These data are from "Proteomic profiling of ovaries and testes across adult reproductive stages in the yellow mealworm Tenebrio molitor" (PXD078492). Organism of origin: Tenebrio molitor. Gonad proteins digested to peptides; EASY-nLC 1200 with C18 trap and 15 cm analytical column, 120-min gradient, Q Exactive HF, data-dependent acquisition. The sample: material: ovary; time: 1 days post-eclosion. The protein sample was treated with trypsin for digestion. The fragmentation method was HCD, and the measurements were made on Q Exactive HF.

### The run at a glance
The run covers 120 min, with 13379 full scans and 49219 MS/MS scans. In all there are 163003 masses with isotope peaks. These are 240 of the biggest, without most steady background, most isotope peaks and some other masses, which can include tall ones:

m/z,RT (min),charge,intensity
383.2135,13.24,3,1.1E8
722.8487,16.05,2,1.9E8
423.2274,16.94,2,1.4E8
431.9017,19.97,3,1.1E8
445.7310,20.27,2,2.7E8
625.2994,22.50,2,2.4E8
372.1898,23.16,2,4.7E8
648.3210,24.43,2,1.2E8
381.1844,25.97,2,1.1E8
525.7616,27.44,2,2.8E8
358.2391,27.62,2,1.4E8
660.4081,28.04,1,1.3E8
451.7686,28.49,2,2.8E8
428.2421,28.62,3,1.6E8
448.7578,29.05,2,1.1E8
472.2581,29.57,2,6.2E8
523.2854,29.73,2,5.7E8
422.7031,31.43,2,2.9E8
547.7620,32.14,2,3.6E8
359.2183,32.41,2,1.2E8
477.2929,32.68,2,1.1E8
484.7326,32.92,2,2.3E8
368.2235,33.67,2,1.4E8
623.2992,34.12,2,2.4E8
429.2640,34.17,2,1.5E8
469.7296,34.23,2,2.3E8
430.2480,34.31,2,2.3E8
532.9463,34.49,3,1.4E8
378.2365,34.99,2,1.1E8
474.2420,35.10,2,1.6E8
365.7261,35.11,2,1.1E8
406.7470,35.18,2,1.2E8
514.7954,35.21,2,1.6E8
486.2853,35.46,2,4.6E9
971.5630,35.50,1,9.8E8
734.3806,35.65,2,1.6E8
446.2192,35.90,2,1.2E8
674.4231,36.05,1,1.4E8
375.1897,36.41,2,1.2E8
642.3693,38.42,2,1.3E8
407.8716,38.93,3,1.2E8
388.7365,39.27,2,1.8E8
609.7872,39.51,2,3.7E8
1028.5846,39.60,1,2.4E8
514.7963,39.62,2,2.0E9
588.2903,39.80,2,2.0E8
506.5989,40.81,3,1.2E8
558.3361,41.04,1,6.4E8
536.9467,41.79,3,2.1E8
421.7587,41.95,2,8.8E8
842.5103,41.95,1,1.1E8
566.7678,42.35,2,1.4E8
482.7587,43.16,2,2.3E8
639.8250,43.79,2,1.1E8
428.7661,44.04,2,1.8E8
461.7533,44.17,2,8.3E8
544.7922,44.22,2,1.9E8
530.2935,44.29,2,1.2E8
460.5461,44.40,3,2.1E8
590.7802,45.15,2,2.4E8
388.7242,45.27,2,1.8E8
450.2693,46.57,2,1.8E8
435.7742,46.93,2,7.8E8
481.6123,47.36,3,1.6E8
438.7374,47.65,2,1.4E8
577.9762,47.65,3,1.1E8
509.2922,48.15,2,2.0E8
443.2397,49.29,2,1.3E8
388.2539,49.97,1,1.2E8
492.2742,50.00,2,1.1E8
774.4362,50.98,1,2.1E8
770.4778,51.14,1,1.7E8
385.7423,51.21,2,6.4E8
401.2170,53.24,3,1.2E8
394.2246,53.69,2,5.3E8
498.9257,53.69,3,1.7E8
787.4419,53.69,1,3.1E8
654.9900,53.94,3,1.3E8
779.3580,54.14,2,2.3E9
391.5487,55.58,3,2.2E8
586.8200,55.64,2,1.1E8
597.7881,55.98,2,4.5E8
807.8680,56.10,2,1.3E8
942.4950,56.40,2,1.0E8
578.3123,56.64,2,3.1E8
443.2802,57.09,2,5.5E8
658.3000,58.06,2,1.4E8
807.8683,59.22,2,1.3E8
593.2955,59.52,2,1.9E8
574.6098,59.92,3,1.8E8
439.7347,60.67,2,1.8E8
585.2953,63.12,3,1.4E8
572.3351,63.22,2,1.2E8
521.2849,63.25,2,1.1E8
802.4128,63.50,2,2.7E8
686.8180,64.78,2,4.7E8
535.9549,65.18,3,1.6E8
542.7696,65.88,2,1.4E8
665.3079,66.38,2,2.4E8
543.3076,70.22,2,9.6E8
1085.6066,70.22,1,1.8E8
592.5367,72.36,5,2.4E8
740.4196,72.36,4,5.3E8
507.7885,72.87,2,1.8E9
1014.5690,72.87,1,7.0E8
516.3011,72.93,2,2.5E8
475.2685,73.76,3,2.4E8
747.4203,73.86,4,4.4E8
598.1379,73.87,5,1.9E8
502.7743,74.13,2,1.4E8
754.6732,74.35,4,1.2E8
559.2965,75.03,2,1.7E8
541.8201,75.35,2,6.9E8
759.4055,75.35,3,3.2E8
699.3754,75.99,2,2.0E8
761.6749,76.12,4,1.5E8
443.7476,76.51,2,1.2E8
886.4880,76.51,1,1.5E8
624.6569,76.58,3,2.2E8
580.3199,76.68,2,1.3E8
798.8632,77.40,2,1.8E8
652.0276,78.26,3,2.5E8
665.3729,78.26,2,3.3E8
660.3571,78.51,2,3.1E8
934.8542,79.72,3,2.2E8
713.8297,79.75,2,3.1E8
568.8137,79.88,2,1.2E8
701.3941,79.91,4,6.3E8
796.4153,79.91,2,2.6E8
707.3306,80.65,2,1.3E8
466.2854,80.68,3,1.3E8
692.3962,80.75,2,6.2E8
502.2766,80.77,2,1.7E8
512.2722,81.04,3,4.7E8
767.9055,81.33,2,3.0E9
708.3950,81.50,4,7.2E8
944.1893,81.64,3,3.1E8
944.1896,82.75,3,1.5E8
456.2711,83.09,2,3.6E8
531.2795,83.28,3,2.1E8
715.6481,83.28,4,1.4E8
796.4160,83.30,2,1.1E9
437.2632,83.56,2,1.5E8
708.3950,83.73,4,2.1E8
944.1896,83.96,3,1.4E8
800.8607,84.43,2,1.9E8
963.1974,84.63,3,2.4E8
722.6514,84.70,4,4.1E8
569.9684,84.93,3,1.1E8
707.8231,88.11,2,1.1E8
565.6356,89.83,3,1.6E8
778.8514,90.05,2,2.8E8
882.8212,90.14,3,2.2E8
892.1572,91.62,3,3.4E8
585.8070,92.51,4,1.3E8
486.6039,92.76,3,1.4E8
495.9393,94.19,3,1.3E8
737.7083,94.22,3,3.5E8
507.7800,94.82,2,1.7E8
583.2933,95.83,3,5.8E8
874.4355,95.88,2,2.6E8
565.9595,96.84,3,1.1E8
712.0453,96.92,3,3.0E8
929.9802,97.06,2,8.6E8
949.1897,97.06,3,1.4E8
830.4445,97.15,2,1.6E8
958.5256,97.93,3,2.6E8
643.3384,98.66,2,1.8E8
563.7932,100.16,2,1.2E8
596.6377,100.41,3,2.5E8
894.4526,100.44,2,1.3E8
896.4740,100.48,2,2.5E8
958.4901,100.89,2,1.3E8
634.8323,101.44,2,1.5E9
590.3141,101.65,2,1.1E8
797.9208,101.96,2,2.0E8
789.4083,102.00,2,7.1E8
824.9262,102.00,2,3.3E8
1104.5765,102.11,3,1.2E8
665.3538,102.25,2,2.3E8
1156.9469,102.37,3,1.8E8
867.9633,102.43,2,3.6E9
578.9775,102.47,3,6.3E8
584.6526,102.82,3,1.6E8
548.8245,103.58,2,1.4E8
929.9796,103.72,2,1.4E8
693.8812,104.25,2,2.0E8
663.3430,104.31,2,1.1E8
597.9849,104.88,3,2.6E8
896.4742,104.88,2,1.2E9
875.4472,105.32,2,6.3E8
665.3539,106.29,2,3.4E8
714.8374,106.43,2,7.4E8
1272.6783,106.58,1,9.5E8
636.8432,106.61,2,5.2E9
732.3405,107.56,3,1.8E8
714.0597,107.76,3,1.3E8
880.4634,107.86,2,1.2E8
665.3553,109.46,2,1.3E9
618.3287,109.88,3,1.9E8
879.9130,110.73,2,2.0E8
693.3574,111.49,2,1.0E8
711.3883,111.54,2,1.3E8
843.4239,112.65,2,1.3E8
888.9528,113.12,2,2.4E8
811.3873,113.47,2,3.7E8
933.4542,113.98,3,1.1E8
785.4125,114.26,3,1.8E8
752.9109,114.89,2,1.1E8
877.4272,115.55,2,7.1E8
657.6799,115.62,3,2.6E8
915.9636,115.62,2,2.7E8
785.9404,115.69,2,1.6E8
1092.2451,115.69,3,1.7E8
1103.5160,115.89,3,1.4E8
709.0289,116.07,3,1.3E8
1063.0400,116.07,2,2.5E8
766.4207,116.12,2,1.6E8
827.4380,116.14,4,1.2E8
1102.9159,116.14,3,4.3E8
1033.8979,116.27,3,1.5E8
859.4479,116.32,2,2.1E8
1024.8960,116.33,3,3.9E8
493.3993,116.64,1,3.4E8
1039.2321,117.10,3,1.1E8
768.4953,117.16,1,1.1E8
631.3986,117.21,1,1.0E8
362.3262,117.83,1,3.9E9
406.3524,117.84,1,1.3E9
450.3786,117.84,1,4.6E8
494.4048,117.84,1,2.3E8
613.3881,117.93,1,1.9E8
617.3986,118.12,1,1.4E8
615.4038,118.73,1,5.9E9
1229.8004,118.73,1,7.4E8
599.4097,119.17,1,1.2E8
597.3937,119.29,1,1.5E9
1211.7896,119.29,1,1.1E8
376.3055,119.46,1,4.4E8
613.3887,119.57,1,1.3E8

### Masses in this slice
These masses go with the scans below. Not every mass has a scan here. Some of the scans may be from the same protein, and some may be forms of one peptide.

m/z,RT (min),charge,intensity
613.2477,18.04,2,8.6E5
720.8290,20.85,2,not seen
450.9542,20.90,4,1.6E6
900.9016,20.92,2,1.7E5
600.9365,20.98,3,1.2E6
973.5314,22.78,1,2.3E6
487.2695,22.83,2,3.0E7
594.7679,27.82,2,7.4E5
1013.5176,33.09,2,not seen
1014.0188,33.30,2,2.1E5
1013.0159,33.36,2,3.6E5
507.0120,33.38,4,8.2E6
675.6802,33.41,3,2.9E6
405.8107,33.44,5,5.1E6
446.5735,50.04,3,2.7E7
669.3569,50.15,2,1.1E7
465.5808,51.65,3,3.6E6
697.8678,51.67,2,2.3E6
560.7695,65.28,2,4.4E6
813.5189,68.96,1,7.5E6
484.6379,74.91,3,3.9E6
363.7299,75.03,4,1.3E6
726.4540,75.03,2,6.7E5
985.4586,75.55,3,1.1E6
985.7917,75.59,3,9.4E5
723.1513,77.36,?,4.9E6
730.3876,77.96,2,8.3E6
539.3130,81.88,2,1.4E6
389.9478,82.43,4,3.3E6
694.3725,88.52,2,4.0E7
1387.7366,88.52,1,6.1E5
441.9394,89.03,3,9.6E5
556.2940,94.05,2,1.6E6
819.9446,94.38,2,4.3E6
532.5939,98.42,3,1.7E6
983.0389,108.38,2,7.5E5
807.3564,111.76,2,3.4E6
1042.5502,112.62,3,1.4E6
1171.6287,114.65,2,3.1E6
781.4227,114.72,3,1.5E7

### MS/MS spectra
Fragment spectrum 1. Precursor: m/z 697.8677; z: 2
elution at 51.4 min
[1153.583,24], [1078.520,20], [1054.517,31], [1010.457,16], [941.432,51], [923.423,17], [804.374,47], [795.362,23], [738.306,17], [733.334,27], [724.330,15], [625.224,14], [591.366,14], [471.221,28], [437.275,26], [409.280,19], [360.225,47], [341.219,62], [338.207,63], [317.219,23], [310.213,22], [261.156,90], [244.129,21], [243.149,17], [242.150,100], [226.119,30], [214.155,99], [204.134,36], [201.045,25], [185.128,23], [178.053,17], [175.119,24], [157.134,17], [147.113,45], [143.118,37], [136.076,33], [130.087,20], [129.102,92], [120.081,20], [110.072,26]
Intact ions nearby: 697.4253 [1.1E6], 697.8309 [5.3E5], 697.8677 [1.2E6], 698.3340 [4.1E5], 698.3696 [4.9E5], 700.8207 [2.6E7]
Annotated peaks: 147.113 = y1, 204.134 = y2, 317.219 = y3, 733.334 = y7, 804.374 = y8, 941.432 = y9, 471.221 = y9++, 1054.517 = y10, 1153.583 = y11, 242.150 = b2, 341.219 = b3, 591.366 = b5, 1078.520 = b10, 129.102 = y1-H2O, 130.087 = y1-NH3, 923.423 = y9-H2O, 214.155 = a2, 110.072 = imm(H)
Best match: [+57.0215]-ALVIHAGEDDLGK 70%
From: superoxide dismutase (GEV33_011676, A0A8J6L7V8), if the peptide is right

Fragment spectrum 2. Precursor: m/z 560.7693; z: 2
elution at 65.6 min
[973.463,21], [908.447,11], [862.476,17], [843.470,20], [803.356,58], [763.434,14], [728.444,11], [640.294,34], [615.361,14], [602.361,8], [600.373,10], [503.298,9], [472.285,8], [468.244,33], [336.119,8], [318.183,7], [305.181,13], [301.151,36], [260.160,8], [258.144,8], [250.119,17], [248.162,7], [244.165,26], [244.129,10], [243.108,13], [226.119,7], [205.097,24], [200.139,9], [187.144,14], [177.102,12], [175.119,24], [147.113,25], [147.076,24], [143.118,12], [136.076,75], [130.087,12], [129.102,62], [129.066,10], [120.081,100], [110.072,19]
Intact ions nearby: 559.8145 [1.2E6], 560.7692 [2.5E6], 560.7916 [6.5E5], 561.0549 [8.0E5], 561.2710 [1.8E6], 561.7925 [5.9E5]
Annotated peaks: 147.113 = y1, 248.162 = y2, 305.181 = y3, 468.244 = y4, 640.294 = y6, 803.356 = y7, 973.463 = y9, 205.097 = b2, 318.183 = b3, 129.102 = y1-H2O, 130.087 = y1-NH3, 177.102 = a2, 336.119 = int YGD, 120.081 = imm(F), 136.076 = imm(Y)
Best match: FGIYGDYGTK 99%
From: Alpha-galactosidase (GEV33_008495, A0A8J6LC79)

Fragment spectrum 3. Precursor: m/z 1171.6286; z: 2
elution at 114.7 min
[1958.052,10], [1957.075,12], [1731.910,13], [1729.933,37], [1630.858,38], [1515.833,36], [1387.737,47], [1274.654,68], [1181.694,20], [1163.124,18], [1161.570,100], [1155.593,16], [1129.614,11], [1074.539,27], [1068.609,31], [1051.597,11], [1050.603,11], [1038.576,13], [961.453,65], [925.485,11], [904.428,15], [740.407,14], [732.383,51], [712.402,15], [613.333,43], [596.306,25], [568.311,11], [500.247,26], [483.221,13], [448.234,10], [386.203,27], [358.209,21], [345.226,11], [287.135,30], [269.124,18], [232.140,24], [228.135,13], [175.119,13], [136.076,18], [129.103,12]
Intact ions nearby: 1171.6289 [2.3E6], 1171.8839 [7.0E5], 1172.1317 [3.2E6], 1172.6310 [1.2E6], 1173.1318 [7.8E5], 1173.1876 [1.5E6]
Annotated peaks: 175.119 = y1, 232.140 = y2, 345.226 = y3, 732.383 = y6, 904.428 = y8, 961.453 = y9, 1074.539 = y10, 1161.570 = y11, 1274.654 = y12, 1387.737 = y13, 1515.833 = y14, 1630.858 = y15, 1729.933 = y16, 1957.075 = y18, 287.135 = b3, 386.203 = b4, 500.247 = b5, 613.333 = b6, 712.402 = b7, 1068.609 = b10, 1181.694 = b11, 269.124 = b3-H2O, 483.221 = b5-NH3, 596.306 = b6-NH3, 1050.603 = b10-H2O, 358.209 = a4, 1163.124 = p-NH3++, 228.135 = int NI, 1051.597 = b10-H2O M+1
Best match: ATNVNIVDKLISLGGDNC[+57.0215]IIGR 99%
From: superoxide dismutase (GEV33_011676, A0A8J6L7V8)

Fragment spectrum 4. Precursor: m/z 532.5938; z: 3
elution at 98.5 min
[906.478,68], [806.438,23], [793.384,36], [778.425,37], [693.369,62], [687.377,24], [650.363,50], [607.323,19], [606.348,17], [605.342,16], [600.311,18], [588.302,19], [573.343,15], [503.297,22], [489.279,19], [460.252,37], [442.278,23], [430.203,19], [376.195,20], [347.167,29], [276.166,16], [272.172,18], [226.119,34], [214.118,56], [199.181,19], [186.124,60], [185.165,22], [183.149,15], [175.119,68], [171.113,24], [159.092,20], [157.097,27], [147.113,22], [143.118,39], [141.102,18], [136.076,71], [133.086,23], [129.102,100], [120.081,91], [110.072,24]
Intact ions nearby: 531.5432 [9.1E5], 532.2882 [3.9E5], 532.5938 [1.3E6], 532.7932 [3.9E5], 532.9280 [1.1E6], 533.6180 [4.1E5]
Annotated peaks: 175.119 = y1, 376.195 = y3, 489.279 = y4, 693.369 = y6, 120.081 = imm(F)
Best match: DESGATSAAIGFLSNR 90%
From: Alpha-galactosidase (GEV33_008495, A0A8J6LC79)

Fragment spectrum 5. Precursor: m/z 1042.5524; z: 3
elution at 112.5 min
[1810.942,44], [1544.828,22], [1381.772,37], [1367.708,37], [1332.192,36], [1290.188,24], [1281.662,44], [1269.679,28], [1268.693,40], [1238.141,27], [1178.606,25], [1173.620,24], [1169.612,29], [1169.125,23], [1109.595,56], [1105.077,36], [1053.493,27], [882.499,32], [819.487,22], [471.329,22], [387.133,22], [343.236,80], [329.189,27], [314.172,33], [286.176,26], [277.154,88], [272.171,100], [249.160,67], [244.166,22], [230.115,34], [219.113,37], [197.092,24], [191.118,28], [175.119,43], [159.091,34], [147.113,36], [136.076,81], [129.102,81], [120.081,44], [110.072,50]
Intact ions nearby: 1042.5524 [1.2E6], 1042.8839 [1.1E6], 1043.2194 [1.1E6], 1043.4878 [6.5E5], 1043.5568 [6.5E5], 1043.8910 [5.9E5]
Annotated peaks: 175.119 = y1, 882.499 = y8, 1109.595 = y19++, 1173.620 = y20++, 1238.141 = y21++, 1281.662 = y22++, 1332.192 = y23++, 1367.708 = y24++, 277.154 = b2, 1169.612 = b11-H2O, 249.160 = a2, 191.118 = int AF-CO, 219.113 = int AF, 286.176 = int IAT, 110.072 = imm(H), 120.081 = imm(F), 136.076 = imm(Y), 159.091 = imm(W)
Best match: YLIATSEQPIAAFHRDEWLPESALPIR with an M+2 precursor 90%
From: serine--tRNA ligase (GEV33_010704, A0A8J6HCS4)

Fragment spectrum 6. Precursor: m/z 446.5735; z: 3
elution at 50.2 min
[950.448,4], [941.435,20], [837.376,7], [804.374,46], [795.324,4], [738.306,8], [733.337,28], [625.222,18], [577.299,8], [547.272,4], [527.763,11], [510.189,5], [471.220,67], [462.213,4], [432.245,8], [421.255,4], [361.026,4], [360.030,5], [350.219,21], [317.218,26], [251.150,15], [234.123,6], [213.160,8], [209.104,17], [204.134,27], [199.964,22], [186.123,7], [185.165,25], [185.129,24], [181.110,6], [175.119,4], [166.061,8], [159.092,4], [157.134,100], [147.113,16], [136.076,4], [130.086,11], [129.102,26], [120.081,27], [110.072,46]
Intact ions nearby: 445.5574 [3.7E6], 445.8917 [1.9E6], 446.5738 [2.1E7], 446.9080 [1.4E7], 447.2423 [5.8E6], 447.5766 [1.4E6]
Annotated peaks: 147.113 = y1, 204.134 = y2, 317.218 = y3, 432.245 = y4, 547.272 = y5, 733.337 = y7, 804.374 = y8, 941.435 = y9, 471.220 = y9++, 527.763 = y10++, 577.299 = y11++, 185.129 = b2, 129.102 = y1-H2O, 130.086 = y1-NH3, 186.123 = y2-H2O, 462.213 = y9-H2O++, 157.134 = a2, 181.110 = int HA-CO, 185.165 = int LV-CO, 209.104 = int HA, 213.160 = int LV, 251.150 = int IH, 350.219 = int VIH, 421.255 = int VIHA, 110.072 = imm(H)
Best match: ALVIHAGEDDLGK 99%
From: superoxide dismutase (GEV33_011676, A0A8J6L7V8)

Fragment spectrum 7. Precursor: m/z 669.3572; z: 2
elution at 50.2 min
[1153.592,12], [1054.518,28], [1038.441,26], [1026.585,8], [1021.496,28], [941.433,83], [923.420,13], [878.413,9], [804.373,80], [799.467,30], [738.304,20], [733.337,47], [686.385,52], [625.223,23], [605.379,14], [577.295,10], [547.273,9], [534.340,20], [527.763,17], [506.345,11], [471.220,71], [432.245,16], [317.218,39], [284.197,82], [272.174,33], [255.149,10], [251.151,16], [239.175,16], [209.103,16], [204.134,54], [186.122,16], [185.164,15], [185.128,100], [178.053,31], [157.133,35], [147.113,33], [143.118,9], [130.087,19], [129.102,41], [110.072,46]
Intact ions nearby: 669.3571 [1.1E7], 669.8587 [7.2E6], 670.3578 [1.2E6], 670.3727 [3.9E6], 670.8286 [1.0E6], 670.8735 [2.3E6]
The same neutral mass as scan 6, at another charge and at about the same time. Recurring here: scan 6's y4, y5, y7, y8, y9, y9++, y10++ and y11++.
Annotated peaks: 147.113 = y1, 204.134 = y2, 317.218 = y3, 432.245 = y4, 547.273 = y5, 733.337 = y7, 804.373 = y8, 941.433 = y9, 471.220 = y9++, 1054.518 = y10, 527.763 = y10++, 1153.592 = y11, 577.295 = y11++, 185.128 = b2, 284.197 = b3, 534.340 = b5, 605.379 = b6, 1021.496 = b10, 129.102 = y1-H2O, 130.087 = y1-NH3, 186.122 = y2-H2O, 923.420 = y9-H2O, 157.133 = a2, 506.345 = a5, 209.103 = int HA, 251.151 = int IH, 110.072 = imm(H)
Best match: ALVIHAGEDDLGK 99%
From: superoxide dismutase (GEV33_011676, A0A8J6L7V8)

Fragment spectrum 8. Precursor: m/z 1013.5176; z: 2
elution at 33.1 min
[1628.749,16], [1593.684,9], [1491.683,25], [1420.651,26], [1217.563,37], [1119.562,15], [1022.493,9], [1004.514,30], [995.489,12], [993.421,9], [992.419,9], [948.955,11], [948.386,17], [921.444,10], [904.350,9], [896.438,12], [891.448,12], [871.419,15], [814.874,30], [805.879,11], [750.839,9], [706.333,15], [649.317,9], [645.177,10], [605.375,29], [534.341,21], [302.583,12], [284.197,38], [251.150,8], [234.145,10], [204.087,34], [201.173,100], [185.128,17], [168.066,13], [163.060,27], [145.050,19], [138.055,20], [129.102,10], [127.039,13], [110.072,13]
Annotated peaks: 234.145 = y2, 649.317 = y6, 706.333 = y7, 891.448 = y9, 1119.562 = y11, 1420.651 = y14, 1491.683 = y15, 1628.749 = y16, 814.874 = y16++, 871.419 = y17++, 185.128 = b2, 284.197 = b3, 534.341 = b5, 605.375 = b6, 896.438 = b18++, 129.102 = y1-H2O, 1217.563 = y12-NH3, 805.879 = y16-H2O++, 1004.514 = p-NH3++, 251.150 = int IH, 110.072 = imm(H)
Best match: ALVIHAGEDDLGKGGKDDSK with an M+1 precursor 99%
From: superoxide dismutase (GEV33_011676, A0A8J6L7V8)

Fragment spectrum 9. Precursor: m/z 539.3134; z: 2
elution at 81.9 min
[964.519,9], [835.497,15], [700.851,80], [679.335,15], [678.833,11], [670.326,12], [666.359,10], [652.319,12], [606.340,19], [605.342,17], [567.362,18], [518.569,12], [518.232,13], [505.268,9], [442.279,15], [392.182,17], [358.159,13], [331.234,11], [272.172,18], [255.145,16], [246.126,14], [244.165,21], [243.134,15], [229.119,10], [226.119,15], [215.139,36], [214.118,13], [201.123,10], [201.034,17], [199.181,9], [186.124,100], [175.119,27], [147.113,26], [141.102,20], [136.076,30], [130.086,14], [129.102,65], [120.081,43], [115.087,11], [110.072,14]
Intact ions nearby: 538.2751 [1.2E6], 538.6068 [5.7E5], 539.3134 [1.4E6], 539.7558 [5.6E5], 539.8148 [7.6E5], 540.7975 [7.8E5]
Annotated peaks: 147.113 = y1, 331.234 = y3, 835.497 = y7, 243.134 = b2, 358.159 = b3, 129.102 = y1-H2O, 130.086 = y1-NH3, 201.123 = y2-NH3, 215.139 = a2, 392.182 = int DYI, 505.268 = int DYII, 136.076 = imm(Y)
Best match: LEDYIILAK 99%
From: REST corepressor (GEV33_010143, A0A8J6LA31)

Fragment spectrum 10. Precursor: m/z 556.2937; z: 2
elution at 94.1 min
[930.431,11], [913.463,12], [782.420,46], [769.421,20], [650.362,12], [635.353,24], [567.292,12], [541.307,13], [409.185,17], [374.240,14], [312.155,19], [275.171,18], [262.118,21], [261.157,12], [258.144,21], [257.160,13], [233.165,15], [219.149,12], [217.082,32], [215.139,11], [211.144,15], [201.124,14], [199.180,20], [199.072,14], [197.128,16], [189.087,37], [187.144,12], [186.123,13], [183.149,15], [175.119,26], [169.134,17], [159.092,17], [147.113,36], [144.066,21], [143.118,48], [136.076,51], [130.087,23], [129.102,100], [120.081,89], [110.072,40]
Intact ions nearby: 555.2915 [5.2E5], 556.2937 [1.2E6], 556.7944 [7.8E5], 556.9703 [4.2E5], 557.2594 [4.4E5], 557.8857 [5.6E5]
Annotated peaks: 147.113 = y1, 275.171 = y2, 374.240 = y3, 261.157 = y4++, 635.353 = y5, 782.420 = y6, 217.082 = b2, 129.102 = y1-H2O, 130.087 = y1-NH3, 257.160 = y2-H2O, 258.144 = y2-NH3, 199.072 = b2-H2O, 312.155 = b3-H2O, 189.087 = a2, 409.185 = int FNF, 120.081 = imm(F)
Best match: DTIFNFVQK 99%
From: Isovaleryl-CoA dehydrogenase, mitochondrial (GEV33_014072, A0A8J6L6V3)

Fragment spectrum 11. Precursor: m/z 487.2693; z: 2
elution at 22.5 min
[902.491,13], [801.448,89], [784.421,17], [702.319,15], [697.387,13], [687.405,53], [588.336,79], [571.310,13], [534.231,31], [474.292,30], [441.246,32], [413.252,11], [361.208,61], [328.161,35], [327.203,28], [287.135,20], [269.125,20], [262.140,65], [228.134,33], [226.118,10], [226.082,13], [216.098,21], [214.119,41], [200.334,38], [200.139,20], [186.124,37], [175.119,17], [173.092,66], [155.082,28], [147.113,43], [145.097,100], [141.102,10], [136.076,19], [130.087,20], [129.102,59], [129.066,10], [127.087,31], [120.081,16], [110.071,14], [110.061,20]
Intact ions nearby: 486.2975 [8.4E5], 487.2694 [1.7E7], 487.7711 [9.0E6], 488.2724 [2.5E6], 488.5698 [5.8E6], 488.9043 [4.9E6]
Compared with scan 3, the neutral mass is about 1368.72 Da lighter. Recurring here: that scan's b3. Shifted by that mass: that scan's y14 to 147.113 (y1 here), y15 to 262.140 (y2 here), y16 to 361.208 (y3 here).
Annotated peaks: 147.113 = y1, 262.140 = y2, 361.208 = y3, 474.292 = y4, 588.336 = y5, 687.405 = y6, 801.448 = y7, 902.491 = y8, 173.092 = b2, 287.135 = b3, 129.102 = y1-H2O, 130.087 = y1-NH3, 571.310 = y5-NH3, 784.421 = y7-NH3, 155.082 = b2-H2O, 269.125 = b3-H2O, 145.097 = a2, 186.124 = int NV-CO, 200.139 = int NI-CO, 214.119 = int NV, 216.098 = int TN, 228.134 = int NI, 327.203 = int VNI, 328.161 = int NVN, 441.246 = int NVNI
Best match: ATNVNIVDK 99%
From: superoxide dismutase (GEV33_011676, A0A8J6L7V8)

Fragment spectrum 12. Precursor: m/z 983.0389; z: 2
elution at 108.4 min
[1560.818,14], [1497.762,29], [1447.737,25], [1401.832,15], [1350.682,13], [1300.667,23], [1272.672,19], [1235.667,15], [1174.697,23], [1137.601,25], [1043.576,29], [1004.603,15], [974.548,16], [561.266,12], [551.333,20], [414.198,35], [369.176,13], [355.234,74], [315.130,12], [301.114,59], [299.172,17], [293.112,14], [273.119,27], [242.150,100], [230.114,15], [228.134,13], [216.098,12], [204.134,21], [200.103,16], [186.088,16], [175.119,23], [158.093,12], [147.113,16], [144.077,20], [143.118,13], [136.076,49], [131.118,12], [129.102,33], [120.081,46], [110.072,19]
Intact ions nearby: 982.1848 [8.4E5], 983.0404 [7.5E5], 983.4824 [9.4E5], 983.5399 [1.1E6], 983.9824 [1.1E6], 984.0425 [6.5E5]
Annotated peaks: 147.113 = y1, 204.134 = y2, 1235.667 = y11, 1350.682 = y12, 1497.762 = y13, 242.150 = b2, 355.234 = b3, 129.102 = y1-H2O, 315.130 = int ADQ, 120.081 = imm(F)
Best match: IQLIFDSADQKLEFLGK 90%
From: Uncharacterized protein (GEV33_000750, A0A8J6HYJ8)

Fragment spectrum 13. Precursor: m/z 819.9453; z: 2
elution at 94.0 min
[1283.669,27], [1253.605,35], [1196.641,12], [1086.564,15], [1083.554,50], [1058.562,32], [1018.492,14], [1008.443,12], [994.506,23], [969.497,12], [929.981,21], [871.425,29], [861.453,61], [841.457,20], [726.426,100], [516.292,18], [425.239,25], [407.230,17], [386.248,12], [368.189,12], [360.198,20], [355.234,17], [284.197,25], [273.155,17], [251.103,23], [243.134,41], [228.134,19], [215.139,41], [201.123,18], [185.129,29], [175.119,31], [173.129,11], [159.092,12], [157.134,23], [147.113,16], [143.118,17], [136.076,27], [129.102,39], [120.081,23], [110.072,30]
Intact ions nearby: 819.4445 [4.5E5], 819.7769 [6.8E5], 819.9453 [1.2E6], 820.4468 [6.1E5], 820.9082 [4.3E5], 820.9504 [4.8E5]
Annotated peaks: 175.119 = y1, 360.198 = y3, 516.292 = y5, 726.426 = y7, 841.457 = y8, 1083.554 = y10, 1196.641 = y11, 1283.669 = y12, 243.134 = b2, 425.239 = b4-H2O, 215.139 = a2
Best match: EIISINQDPLGVQGR 99%
From: Alpha-galactosidase (GEV33_008495, A0A8J6LC79)

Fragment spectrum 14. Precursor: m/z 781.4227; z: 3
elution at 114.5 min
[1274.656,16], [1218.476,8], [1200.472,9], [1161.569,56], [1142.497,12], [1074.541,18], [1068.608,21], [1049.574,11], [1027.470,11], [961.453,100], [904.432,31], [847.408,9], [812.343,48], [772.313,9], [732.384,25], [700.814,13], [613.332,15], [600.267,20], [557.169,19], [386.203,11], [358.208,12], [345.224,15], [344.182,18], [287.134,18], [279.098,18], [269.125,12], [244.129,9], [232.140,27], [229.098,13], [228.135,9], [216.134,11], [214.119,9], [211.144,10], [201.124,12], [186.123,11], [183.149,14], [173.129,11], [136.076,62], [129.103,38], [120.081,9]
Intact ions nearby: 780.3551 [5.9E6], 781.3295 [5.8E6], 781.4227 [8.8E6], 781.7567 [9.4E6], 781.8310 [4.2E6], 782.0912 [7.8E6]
The same neutral mass as scan 3, in a different charge state and at about the same time. The peaks in common include that scan's y2, y3, y6, y8, y9, y10, y11 and y12.
Annotated peaks: 232.140 = y2, 345.224 = y3, 732.384 = y6, 847.408 = y7, 904.432 = y8, 961.453 = y9, 1074.541 = y10, 1161.569 = y11, 1274.656 = y12, 287.134 = b3, 386.203 = b4, 613.332 = b6, 1068.608 = b10, 269.125 = b3-H2O, 358.208 = a4, 173.129 = int IS-CO, 186.123 = int NV-CO, 201.124 = int IS, 214.119 = int NV, 216.134 = int DK-CO, 228.135 = int NI, 244.129 = int DK
Best match: ATNVNIVDKLISLGGDNC[+57.0215]IIGR 99%
From: superoxide dismutase (GEV33_011676, A0A8J6L7V8)

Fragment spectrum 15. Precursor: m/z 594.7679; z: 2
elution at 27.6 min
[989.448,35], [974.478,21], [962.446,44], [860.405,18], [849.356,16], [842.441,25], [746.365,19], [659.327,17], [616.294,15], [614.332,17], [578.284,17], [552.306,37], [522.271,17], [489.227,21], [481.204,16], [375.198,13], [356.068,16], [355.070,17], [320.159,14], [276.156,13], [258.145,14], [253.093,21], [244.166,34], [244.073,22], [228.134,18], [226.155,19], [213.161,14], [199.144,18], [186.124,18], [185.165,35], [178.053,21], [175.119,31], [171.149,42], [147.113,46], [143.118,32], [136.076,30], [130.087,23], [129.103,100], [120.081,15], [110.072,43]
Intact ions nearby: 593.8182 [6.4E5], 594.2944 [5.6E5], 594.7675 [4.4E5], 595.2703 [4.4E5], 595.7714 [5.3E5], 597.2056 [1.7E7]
Annotated peaks: 147.113 = y1, 375.198 = y3, 522.271 = y4, 129.103 = y1-H2O, 130.087 = y1-NH3, 120.081 = imm(F)
Best match: GSSSSNFFNNK 90%
From: Chitin-binding type-2 domain-containing protein (GEV33_013423, A0A8J6H7X6)

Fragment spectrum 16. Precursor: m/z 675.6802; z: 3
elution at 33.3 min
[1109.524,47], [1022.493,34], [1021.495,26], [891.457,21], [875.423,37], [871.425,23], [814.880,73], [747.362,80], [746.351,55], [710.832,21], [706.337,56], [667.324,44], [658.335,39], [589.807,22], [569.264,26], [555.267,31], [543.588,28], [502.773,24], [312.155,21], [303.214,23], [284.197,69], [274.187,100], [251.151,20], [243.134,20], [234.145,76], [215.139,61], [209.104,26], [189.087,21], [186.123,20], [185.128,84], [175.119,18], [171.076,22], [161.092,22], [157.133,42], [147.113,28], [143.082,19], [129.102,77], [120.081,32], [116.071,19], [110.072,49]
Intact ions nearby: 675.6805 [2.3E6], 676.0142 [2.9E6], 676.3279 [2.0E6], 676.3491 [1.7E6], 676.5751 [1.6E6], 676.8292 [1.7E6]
Relative to scan 7, the neutral mass is about 687.32 Da heavier. Recurring here: that scan's b2, b3, b10 and y1. Shifted by that mass, divided by the ion's charge: scan 7's y2 to 891.457 (y9 here), y9++ to 814.880 (y16++ here), y10++ to 871.425 (y17++ here).
Annotated peaks: 147.113 = y1, 234.145 = y2, 706.337 = y7, 891.457 = y9, 502.773 = y10++, 710.832 = y14++, 746.351 = y15++, 814.880 = y16++, 871.425 = y17++, 185.128 = b2, 284.197 = b3, 1021.495 = b10, 129.102 = y1-H2O, 157.133 = a2, 186.123 = int GK, 209.104 = int HA, 251.151 = int IH, 110.072 = imm(H)
Best match: ALVIHAGEDDLGKGGKDDSK 99%
From: superoxide dismutase (GEV33_011676, A0A8J6L7V8)
Likely interfering peptide: ELSFQAEEDRK, charge 2, m/z 676.33; its peaks: 243.134 = b2, 303.214 = y2, 747.362 = y6, 875.423 = y7, 1022.493 = y8, 1109.524 = y9

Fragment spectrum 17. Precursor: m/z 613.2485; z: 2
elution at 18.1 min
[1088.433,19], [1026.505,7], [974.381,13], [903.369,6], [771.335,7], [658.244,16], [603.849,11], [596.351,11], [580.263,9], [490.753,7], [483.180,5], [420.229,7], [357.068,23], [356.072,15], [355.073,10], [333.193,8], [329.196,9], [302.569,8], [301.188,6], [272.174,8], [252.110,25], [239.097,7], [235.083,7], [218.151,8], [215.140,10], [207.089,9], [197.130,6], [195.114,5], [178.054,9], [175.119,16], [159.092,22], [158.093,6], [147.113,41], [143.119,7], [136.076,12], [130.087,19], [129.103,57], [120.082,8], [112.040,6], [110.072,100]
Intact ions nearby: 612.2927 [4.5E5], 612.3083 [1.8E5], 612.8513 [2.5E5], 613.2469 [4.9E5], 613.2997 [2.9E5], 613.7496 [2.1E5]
Annotated peaks: 147.113 = y1, 420.229 = y3, 580.263 = y4, 974.381 = y7, 1088.433 = y8, 252.110 = b2, 129.103 = y1-H2O, 130.087 = y1-NH3, 235.083 = b2-NH3, 110.072 = imm(H), 120.082 = imm(F)
Best match: HNC[+57.0215]FSC[+57.0215]IC[+57.0215]K 99%
From: BMP-binding endothelial regulator protein (GEV33_010492, A0A8J6L8V8)

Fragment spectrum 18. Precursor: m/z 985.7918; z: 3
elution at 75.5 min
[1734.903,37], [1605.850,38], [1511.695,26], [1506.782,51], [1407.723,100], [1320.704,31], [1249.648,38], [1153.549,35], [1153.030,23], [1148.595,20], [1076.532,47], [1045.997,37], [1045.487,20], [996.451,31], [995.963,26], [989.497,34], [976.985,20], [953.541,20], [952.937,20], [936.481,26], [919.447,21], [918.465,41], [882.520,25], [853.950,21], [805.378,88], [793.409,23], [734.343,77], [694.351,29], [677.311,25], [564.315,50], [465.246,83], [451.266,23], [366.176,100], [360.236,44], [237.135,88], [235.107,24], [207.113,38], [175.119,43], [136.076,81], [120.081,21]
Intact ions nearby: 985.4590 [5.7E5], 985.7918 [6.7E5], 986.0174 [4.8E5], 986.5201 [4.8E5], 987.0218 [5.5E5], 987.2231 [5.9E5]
Annotated peaks: 175.119 = y1, 360.236 = y3, 677.311 = y6, 734.343 = y7, 805.378 = y8, 918.465 = y9, 989.497 = y10, 1076.532 = y11, 1511.695 = y16, 995.963 = y21++, 1045.487 = y22++, 1153.030 = y24++, 235.107 = b2, 207.113 = a2, 120.081 = imm(F), 136.076 = imm(Y), 1045.997 = y22++ M+1
Best match: YAGGTAQSQVSGTYAGSGSFSALAGSDDGKR with an M+2 precursor 90%
From: Uncharacterized protein (GEV33_009742, A0A8J6HG73)

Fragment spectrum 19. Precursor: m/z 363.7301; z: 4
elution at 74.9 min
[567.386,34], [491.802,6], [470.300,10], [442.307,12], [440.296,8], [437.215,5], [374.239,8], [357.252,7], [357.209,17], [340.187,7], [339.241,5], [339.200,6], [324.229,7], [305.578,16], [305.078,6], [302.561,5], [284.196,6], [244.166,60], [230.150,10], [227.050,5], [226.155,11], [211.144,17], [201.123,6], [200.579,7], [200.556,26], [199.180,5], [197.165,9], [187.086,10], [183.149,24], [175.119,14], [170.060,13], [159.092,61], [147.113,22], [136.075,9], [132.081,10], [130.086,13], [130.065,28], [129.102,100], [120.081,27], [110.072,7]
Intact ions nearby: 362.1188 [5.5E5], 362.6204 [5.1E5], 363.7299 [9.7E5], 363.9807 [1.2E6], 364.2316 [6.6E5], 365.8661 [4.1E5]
Annotated peaks: 147.113 = y1, 244.166 = y2, 357.252 = y3, 567.386 = y5, 284.196 = y5++, 491.802 = y8++, 357.209 = b3, 470.300 = b4, 129.102 = y1-H2O, 130.086 = y1-NH3, 226.155 = y2-H2O, 339.241 = y3-H2O, 339.200 = b3-H2O, 340.187 = b3-NH3, 324.229 = int PIL, 159.092 = imm(W)
Best match: KIDIWTKPILPK 99%
From: Alpha-galactosidase (GEV33_008495, A0A8J6LC79)

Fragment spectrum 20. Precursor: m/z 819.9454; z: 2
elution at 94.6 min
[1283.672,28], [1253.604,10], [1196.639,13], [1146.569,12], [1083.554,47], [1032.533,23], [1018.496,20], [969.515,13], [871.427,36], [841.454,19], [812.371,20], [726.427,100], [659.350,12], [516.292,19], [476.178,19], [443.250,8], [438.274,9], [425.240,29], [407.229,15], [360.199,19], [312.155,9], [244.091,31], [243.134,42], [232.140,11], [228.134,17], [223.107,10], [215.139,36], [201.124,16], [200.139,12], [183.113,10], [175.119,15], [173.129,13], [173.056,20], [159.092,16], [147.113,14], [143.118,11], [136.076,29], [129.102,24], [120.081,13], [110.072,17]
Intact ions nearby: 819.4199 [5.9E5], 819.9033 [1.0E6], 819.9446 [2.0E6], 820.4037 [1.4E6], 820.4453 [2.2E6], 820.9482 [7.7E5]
The same precursor as scan 13. The peaks in common include scan 13's y1, y3, y5, y7, y8, y10, y11 and y12.
Annotated peaks: 175.119 = y1, 232.140 = y2, 360.199 = y3, 516.292 = y5, 726.427 = y7, 841.454 = y8, 969.515 = y9, 1083.554 = y10, 1196.639 = y11, 1283.672 = y12, 243.134 = b2, 443.250 = b4, 425.240 = b4-H2O, 215.139 = a2, 173.129 = int IS-CO, 183.113 = int IS-H2O, 200.139 = int IN-CO, 201.124 = int IS, 228.134 = int IN, 244.091 = int QD
Best match: EIISINQDPLGVQGR 99%
From: Alpha-galactosidase (GEV33_008495, A0A8J6LC79)

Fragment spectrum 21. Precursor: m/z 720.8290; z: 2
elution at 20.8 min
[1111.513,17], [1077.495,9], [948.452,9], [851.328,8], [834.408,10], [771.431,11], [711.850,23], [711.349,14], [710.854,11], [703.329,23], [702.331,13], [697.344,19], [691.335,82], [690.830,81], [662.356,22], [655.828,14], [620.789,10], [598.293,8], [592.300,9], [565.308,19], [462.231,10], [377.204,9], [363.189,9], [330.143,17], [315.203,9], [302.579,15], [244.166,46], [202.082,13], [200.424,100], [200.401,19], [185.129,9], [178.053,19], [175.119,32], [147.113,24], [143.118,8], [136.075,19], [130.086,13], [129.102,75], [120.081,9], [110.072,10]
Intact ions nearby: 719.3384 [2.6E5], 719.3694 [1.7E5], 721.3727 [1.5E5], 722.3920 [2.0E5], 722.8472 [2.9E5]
Annotated peaks: 147.113 = y1, 244.166 = y2, 315.203 = y3, 592.300 = y5, 834.408 = y7, 948.452 = y8, 1111.513 = y9, 202.082 = b2, 330.143 = b3, 129.102 = y1-H2O, 130.086 = y1-NH3, 136.075 = imm(Y)
Best match: NSQYNNQYNAPK 99%
From: Chitin-binding type-2 domain-containing protein (GEV33_013423, A0A8J6H7X6)

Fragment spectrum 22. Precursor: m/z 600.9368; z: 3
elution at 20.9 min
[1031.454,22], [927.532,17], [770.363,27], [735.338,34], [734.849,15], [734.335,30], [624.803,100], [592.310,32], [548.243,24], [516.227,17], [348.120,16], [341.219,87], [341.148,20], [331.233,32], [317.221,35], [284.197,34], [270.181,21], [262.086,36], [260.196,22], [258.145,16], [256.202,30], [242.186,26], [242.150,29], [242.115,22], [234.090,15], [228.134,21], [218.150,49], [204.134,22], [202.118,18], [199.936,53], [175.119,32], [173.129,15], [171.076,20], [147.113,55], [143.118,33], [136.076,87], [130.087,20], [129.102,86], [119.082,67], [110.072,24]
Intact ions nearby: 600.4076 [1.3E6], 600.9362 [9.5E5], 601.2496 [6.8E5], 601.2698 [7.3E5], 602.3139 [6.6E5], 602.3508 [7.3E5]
Annotated peaks: 147.113 = y1, 218.150 = y2, 624.803 = y12++, 734.849 = y14++, 770.363 = y15++, 262.086 = b2, 129.102 = y1-H2O, 130.087 = y1-NH3, 234.090 = a2, 242.115 = int PGS, 110.072 = imm(H), 136.076 = imm(Y)
Best match: TC[+57.0215]AGYPGSHGHLETDAK 90%
From: Alpha-galactosidase (GEV33_008495, A0A8J6LC79)

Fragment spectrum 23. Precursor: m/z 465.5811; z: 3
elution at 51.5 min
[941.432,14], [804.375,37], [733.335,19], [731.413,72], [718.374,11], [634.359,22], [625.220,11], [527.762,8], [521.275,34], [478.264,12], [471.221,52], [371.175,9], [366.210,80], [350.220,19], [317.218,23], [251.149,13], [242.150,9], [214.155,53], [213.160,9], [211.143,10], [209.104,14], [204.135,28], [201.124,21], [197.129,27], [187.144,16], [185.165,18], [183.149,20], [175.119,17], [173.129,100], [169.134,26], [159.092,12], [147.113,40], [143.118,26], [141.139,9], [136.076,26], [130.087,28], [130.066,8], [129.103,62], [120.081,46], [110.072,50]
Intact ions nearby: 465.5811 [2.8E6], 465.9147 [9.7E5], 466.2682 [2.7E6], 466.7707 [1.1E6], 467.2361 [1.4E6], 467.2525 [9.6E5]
Compared with scan 7, the neutral mass is about 57.02 Da heavier. Shared peaks include that scan's y1, y2, y3, y7, y8, y9, y9++ and y10++. Shifted by that mass: that scan's b2 to 242.150.
Annotated peaks: 147.113 = y1, 204.135 = y2, 317.218 = y3, 733.335 = y7, 804.375 = y8, 941.432 = y9, 471.221 = y9++, 527.762 = y10++, 242.150 = b2, 129.103 = y1-H2O, 130.087 = y1-NH3, 214.155 = a2, 350.220 = int VIH, 110.072 = imm(H)
Best match: [+57.0215]-ALVIHAGEDDLGK 70%
From: superoxide dismutase (GEV33_011676, A0A8J6L7V8), if the peptide is right

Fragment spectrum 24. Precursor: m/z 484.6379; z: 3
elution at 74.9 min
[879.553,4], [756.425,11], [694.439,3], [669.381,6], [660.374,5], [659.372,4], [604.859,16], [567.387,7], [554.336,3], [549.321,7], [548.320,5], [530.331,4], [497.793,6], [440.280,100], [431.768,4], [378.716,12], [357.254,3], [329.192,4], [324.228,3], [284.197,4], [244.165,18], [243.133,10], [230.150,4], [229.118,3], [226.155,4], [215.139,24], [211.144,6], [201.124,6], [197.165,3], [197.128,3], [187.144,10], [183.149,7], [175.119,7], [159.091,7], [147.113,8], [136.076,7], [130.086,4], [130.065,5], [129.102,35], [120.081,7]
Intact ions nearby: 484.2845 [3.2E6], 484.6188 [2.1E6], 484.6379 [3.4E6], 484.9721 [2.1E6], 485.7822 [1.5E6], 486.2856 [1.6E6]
The same neutral mass as scan 19, at another charge and at about the same time. Shared peaks include that scan's y1, y2, y3, y5 and y5++.
Annotated peaks: 147.113 = y1, 244.165 = y2, 357.254 = y3, 567.387 = y5, 284.197 = y5++, 129.102 = y1-H2O, 130.086 = y1-NH3, 226.155 = y2-H2O, 159.091 = imm(W)
Best match: KIDIWTKPILPK 90%
From: Alpha-galactosidase (GEV33_008495, A0A8J6LC79)

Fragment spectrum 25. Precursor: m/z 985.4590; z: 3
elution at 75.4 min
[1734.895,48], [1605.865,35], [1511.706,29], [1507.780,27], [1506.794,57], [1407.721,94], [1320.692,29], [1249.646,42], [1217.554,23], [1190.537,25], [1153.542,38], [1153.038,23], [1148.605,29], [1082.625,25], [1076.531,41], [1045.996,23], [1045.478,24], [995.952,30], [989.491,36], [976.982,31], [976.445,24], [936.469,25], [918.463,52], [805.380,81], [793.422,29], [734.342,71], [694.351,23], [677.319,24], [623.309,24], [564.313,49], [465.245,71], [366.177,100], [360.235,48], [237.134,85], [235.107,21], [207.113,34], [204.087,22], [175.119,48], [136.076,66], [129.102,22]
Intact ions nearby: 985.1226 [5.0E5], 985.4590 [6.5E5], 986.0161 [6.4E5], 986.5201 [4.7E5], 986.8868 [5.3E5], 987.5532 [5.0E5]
Annotated peaks: 175.119 = y1, 360.235 = y3, 677.319 = y6, 734.342 = y7, 805.380 = y8, 918.463 = y9, 989.491 = y10, 1076.531 = y11, 1511.706 = y16, 995.952 = y21++, 1153.038 = y24++, 235.107 = b2, 1190.537 = b13-H2O, 207.113 = a2, 136.076 = imm(Y), 1153.542 = y24++ M+1
Best match: YAGGTAQSQVSGTYAGSGSFSALAGSDDGKR with an M+1 precursor 90%
From: Uncharacterized protein (GEV33_009742, A0A8J6HG73)

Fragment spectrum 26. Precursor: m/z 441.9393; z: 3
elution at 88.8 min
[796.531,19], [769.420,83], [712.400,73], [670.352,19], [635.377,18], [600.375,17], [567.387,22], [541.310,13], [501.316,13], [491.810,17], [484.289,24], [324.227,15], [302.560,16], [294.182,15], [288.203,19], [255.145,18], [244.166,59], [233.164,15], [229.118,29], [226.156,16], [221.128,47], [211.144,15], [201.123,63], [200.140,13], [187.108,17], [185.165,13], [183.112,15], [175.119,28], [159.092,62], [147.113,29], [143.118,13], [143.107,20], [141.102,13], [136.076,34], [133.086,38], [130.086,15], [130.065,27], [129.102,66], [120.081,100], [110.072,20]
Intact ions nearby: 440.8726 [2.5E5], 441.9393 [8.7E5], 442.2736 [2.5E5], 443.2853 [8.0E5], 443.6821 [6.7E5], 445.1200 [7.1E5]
Relative to scan 19, the neutral mass is about 128.10 Da lighter. Shared peaks include scan 19's y1, y2, y5 and y8++. Shifted by that mass: that scan's b3 to 229.118 (b2 here).
Annotated peaks: 147.113 = y1, 244.166 = y2, 567.387 = y5, 796.531 = y7, 491.810 = y8++, 229.118 = b2, 484.289 = b8++, 129.102 = y1-H2O, 130.086 = y1-NH3, 226.156 = y2-H2O, 201.123 = a2, 324.227 = int PIL, 159.092 = imm(W)
Best match: IDIWTKPILPK 99%
From: Alpha-galactosidase (GEV33_008495, A0A8J6LC79)

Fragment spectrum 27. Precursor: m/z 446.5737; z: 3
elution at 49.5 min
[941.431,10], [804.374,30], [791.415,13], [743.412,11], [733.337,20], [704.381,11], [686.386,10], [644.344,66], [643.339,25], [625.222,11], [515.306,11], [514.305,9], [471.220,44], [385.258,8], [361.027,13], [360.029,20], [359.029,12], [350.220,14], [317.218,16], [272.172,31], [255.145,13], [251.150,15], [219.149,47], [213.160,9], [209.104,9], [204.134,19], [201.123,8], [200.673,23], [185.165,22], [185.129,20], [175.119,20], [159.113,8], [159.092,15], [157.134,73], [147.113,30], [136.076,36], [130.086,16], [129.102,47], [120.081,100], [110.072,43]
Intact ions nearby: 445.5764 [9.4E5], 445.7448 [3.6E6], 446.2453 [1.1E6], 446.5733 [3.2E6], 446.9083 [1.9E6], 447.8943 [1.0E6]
The same neutral mass as scan 7, in a different charge state. Shared peaks include that scan's b2, y1, y2, y3, y7, y8, y9 and y9++.
Annotated peaks: 147.113 = y1, 204.134 = y2, 317.218 = y3, 159.113 = y3++, 733.337 = y7, 804.374 = y8, 941.431 = y9, 471.220 = y9++, 185.129 = b2, 129.102 = y1-H2O, 130.086 = y1-NH3, 157.134 = a2, 350.220 = int VIH, 110.072 = imm(H)
Best match: ALVIHAGEDDLGK 99%
From: superoxide dismutase (GEV33_011676, A0A8J6L7V8)

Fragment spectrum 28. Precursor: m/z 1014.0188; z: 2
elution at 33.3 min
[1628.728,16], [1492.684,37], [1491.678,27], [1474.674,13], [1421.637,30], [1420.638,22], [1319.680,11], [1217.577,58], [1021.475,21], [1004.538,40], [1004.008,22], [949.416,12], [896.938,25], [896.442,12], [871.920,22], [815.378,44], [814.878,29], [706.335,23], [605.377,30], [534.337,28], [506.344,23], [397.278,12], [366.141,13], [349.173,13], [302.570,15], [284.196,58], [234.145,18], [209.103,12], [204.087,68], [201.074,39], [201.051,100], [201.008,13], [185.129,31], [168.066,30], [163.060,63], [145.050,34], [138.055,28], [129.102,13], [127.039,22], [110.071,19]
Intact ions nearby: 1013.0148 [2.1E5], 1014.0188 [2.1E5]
Annotated peaks: 234.145 = y2, 349.173 = y3, 706.335 = y7, 1004.538 = y10, 1420.638 = y14, 1491.678 = y15, 1628.728 = y16, 814.878 = y16++, 185.129 = b2, 284.196 = b3, 397.278 = b4, 534.337 = b5, 605.377 = b6, 1021.475 = b10, 1319.680 = b13, 896.442 = b18++, 129.102 = y1-H2O, 1217.577 = y12-NH3, 1474.674 = y15-NH3, 506.344 = a5, 1004.008 = p-H2O++, 209.103 = int HA, 110.071 = imm(H), 815.378 = y16++ M+1, 896.938 = b18++ M+1, 1421.637 = y14 M+1, 1492.684 = y15 M+1
Best match: ALVIHAGEDDLGKGGKDDSK with an M+2 precursor 90%
From: superoxide dismutase (GEV33_011676, A0A8J6L7V8)

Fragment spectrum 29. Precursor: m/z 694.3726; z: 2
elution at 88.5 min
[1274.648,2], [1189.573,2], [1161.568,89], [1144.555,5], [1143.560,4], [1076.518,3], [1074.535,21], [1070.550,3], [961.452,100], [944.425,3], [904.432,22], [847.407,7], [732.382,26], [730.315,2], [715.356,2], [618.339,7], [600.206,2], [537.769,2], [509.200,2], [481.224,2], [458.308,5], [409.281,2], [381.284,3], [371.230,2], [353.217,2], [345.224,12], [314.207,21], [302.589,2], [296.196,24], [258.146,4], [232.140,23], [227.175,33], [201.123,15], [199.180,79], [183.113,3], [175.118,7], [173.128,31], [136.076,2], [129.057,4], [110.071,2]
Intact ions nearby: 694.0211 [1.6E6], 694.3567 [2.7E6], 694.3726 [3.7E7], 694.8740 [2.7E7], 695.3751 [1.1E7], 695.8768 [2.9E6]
Against scan 3, this peptide measures about 954.51 Da lighter. The peaks in common include scan 3's y2, y3, y6, y8, y9, y10, y11 and y12. Shifted by that mass: scan 3's b11 to 227.175 (b2 here).
Annotated peaks: 175.118 = y1, 232.140 = y2, 345.224 = y3, 458.308 = y4, 618.339 = y5, 732.382 = y6, 847.407 = y7, 904.432 = y8, 961.452 = y9, 481.224 = y9++, 1074.535 = y10, 537.769 = y10++, 1161.568 = y11, 1274.648 = y12, 227.175 = b2, 314.207 = b3, 715.356 = y6-NH3, 944.425 = y9-NH3, 1143.560 = y11-H2O, 296.196 = b3-H2O, 409.281 = b4-H2O, 199.180 = a2, 173.128 = int IS-CO, 183.113 = int IS-H2O, 201.123 = int IS, 258.146 = int SLG, 371.230 = int ISLG, 1144.555 = y11-H2O M+1
Best match: LISLGGDNC[+57.0215]IIGR 99%
From: superoxide dismutase (GEV33_011676, A0A8J6L7V8)

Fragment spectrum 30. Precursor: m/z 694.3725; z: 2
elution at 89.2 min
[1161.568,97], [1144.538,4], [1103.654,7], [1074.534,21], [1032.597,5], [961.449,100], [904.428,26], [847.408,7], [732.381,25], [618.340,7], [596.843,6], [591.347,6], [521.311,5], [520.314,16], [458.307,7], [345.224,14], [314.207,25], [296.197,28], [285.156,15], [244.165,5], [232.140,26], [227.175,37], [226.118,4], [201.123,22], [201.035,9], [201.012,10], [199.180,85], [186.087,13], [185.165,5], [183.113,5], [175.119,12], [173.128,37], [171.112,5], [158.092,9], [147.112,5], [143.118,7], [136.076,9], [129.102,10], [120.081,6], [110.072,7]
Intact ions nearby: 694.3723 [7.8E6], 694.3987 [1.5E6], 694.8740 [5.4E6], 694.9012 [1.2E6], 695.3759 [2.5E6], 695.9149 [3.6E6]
The same precursor as scan 29. Shared peaks include scan 29's y4, y5, y6, y7, y8, y9, y10 and y11.
Annotated peaks: 175.119 = y1, 232.140 = y2, 345.224 = y3, 458.307 = y4, 618.340 = y5, 732.381 = y6, 847.408 = y7, 904.428 = y8, 961.449 = y9, 1074.534 = y10, 1161.568 = y11, 227.175 = b2, 314.207 = b3, 158.092 = y1-NH3, 1144.538 = y11-NH3, 296.197 = b3-H2O, 199.180 = a2, 143.118 = int LG-CO, 171.112 = int LG, 173.128 = int IS-CO, 183.113 = int IS-H2O, 201.123 = int IS
Best match: LISLGGDNC[+57.0215]IIGR 99%
From: superoxide dismutase (GEV33_011676, A0A8J6L7V8)

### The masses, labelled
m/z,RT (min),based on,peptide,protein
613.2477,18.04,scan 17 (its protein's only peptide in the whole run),HNC[+57.0215]FSC[+57.0215]IC[+57.0215]K,BMP-binding endothelial regulator protein (A0A8J6L8V8) (rests on one peptide)
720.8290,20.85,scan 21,NSQYNNQYNAPK,Chitin-binding type-2 domain-containing protein (A0A8J6H7X6)
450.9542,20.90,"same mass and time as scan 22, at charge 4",TC[+57.0215]AGYPGSHGHLETDAK,Alpha-galactosidase (A0A8J6LC79)
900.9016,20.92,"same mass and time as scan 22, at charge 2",TC[+57.0215]AGYPGSHGHLETDAK,Alpha-galactosidase (A0A8J6LC79)
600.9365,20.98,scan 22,TC[+57.0215]AGYPGSHGHLETDAK,Alpha-galactosidase (A0A8J6LC79)
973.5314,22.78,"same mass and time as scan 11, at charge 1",ATNVNIVDK,superoxide dismutase (A0A8J6L7V8)
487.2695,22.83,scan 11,ATNVNIVDK,superoxide dismutase (A0A8J6L7V8)
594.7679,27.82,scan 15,GSSSSNFFNNK,Chitin-binding type-2 domain-containing protein (A0A8J6H7X6)
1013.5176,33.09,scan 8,ALVIHAGEDDLGKGGKDDSK with an M+1 precursor,superoxide dismutase (A0A8J6L7V8)
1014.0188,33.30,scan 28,ALVIHAGEDDLGKGGKDDSK with an M+2 precursor,superoxide dismutase (A0A8J6L7V8)
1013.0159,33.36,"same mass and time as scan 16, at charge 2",ALVIHAGEDDLGKGGKDDSK,superoxide dismutase (A0A8J6L7V8)
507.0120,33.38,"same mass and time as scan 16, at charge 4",ALVIHAGEDDLGKGGKDDSK,superoxide dismutase (A0A8J6L7V8)
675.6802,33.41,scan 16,ALVIHAGEDDLGKGGKDDSK,superoxide dismutase (A0A8J6L7V8)
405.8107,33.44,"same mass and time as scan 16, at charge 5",ALVIHAGEDDLGKGGKDDSK,superoxide dismutase (A0A8J6L7V8)
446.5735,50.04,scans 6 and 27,ALVIHAGEDDLGK,superoxide dismutase (A0A8J6L7V8)
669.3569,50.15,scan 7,ALVIHAGEDDLGK,superoxide dismutase (A0A8J6L7V8)
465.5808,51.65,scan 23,[+57.0215]-ALVIHAGEDDLGK (uncertain),"superoxide dismutase (A0A8J6L7V8), if the peptide is right"
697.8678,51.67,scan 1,[+57.0215]-ALVIHAGEDDLGK (uncertain),"superoxide dismutase (A0A8J6L7V8), if the peptide is right"
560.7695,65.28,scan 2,FGIYGDYGTK,Alpha-galactosidase (A0A8J6LC79)
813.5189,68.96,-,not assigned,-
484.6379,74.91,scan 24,KIDIWTKPILPK,Alpha-galactosidase (A0A8J6LC79)
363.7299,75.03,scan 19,KIDIWTKPILPK,Alpha-galactosidase (A0A8J6LC79)
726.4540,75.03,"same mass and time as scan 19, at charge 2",KIDIWTKPILPK,Alpha-galactosidase (A0A8J6LC79)
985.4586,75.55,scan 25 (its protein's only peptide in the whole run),YAGGTAQSQVSGTYAGSGSFSALAGSDDGKR with an M+1 precursor,Uncharacterized protein (A0A8J6HG73) (rests on one peptide)
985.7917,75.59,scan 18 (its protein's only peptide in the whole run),YAGGTAQSQVSGTYAGSGSFSALAGSDDGKR with an M+2 precursor,Uncharacterized protein (A0A8J6HG73) (rests on one peptide)
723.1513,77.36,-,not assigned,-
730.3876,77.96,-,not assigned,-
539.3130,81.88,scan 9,LEDYIILAK,REST corepressor (A0A8J6LA31)
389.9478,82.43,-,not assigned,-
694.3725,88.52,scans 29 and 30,LISLGGDNC[+57.0215]IIGR,superoxide dismutase (A0A8J6L7V8)
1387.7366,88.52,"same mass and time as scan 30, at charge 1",LISLGGDNC[+57.0215]IIGR,superoxide dismutase (A0A8J6L7V8)
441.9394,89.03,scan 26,IDIWTKPILPK,Alpha-galactosidase (A0A8J6LC79)
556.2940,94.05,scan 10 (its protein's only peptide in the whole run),DTIFNFVQK,"Isovaleryl-CoA dehydrogenase, mitochondrial (A0A8J6L6V3) (rests on one peptide)"
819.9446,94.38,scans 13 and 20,EIISINQDPLGVQGR,Alpha-galactosidase (A0A8J6LC79)
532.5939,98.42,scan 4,DESGATSAAIGFLSNR,Alpha-galactosidase (A0A8J6LC79)
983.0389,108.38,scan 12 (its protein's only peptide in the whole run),IQLIFDSADQKLEFLGK,Uncharacterized protein (A0A8J6HYJ8) (rests on one peptide)
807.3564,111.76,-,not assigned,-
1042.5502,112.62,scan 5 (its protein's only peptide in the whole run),YLIATSEQPIAAFHRDEWLPESALPIR with an M+2 precursor,serine--tRNA ligase (A0A8J6HCS4) (rests on one peptide)
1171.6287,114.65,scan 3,ATNVNIVDKLISLGGDNC[+57.0215]IIGR,superoxide dismutase (A0A8J6L7V8)
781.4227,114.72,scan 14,ATNVNIVDKLISLGGDNC[+57.0215]IIGR,superoxide dismutase (A0A8J6L7V8)

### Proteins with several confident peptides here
- Scans 2, 4, 13, 19, 20, 22, 24 and 26: 6 peptides of Alpha-galactosidase (GEV33_008495, A0A8J6LC79). These scans cover residues 905-931, 1089-1103 and 1110-1137 of its 1955 residues.
- Scans 3, 6, 7, 8, 11, 14, 16, 27, 28, 29 and 30: 5 peptides of superoxide dismutase (GEV33_011676, A0A8J6L7V8). These scans cover residues 108-149 of its 486 residues. Scans 1 and 23 may belong here too.
- Scans 15 and 21: 2 peptides of Chitin-binding type-2 domain-containing protein (GEV33_013423, A0A8J6H7X6). These scans cover residues 391-401 and 840-851 of its 1168 residues.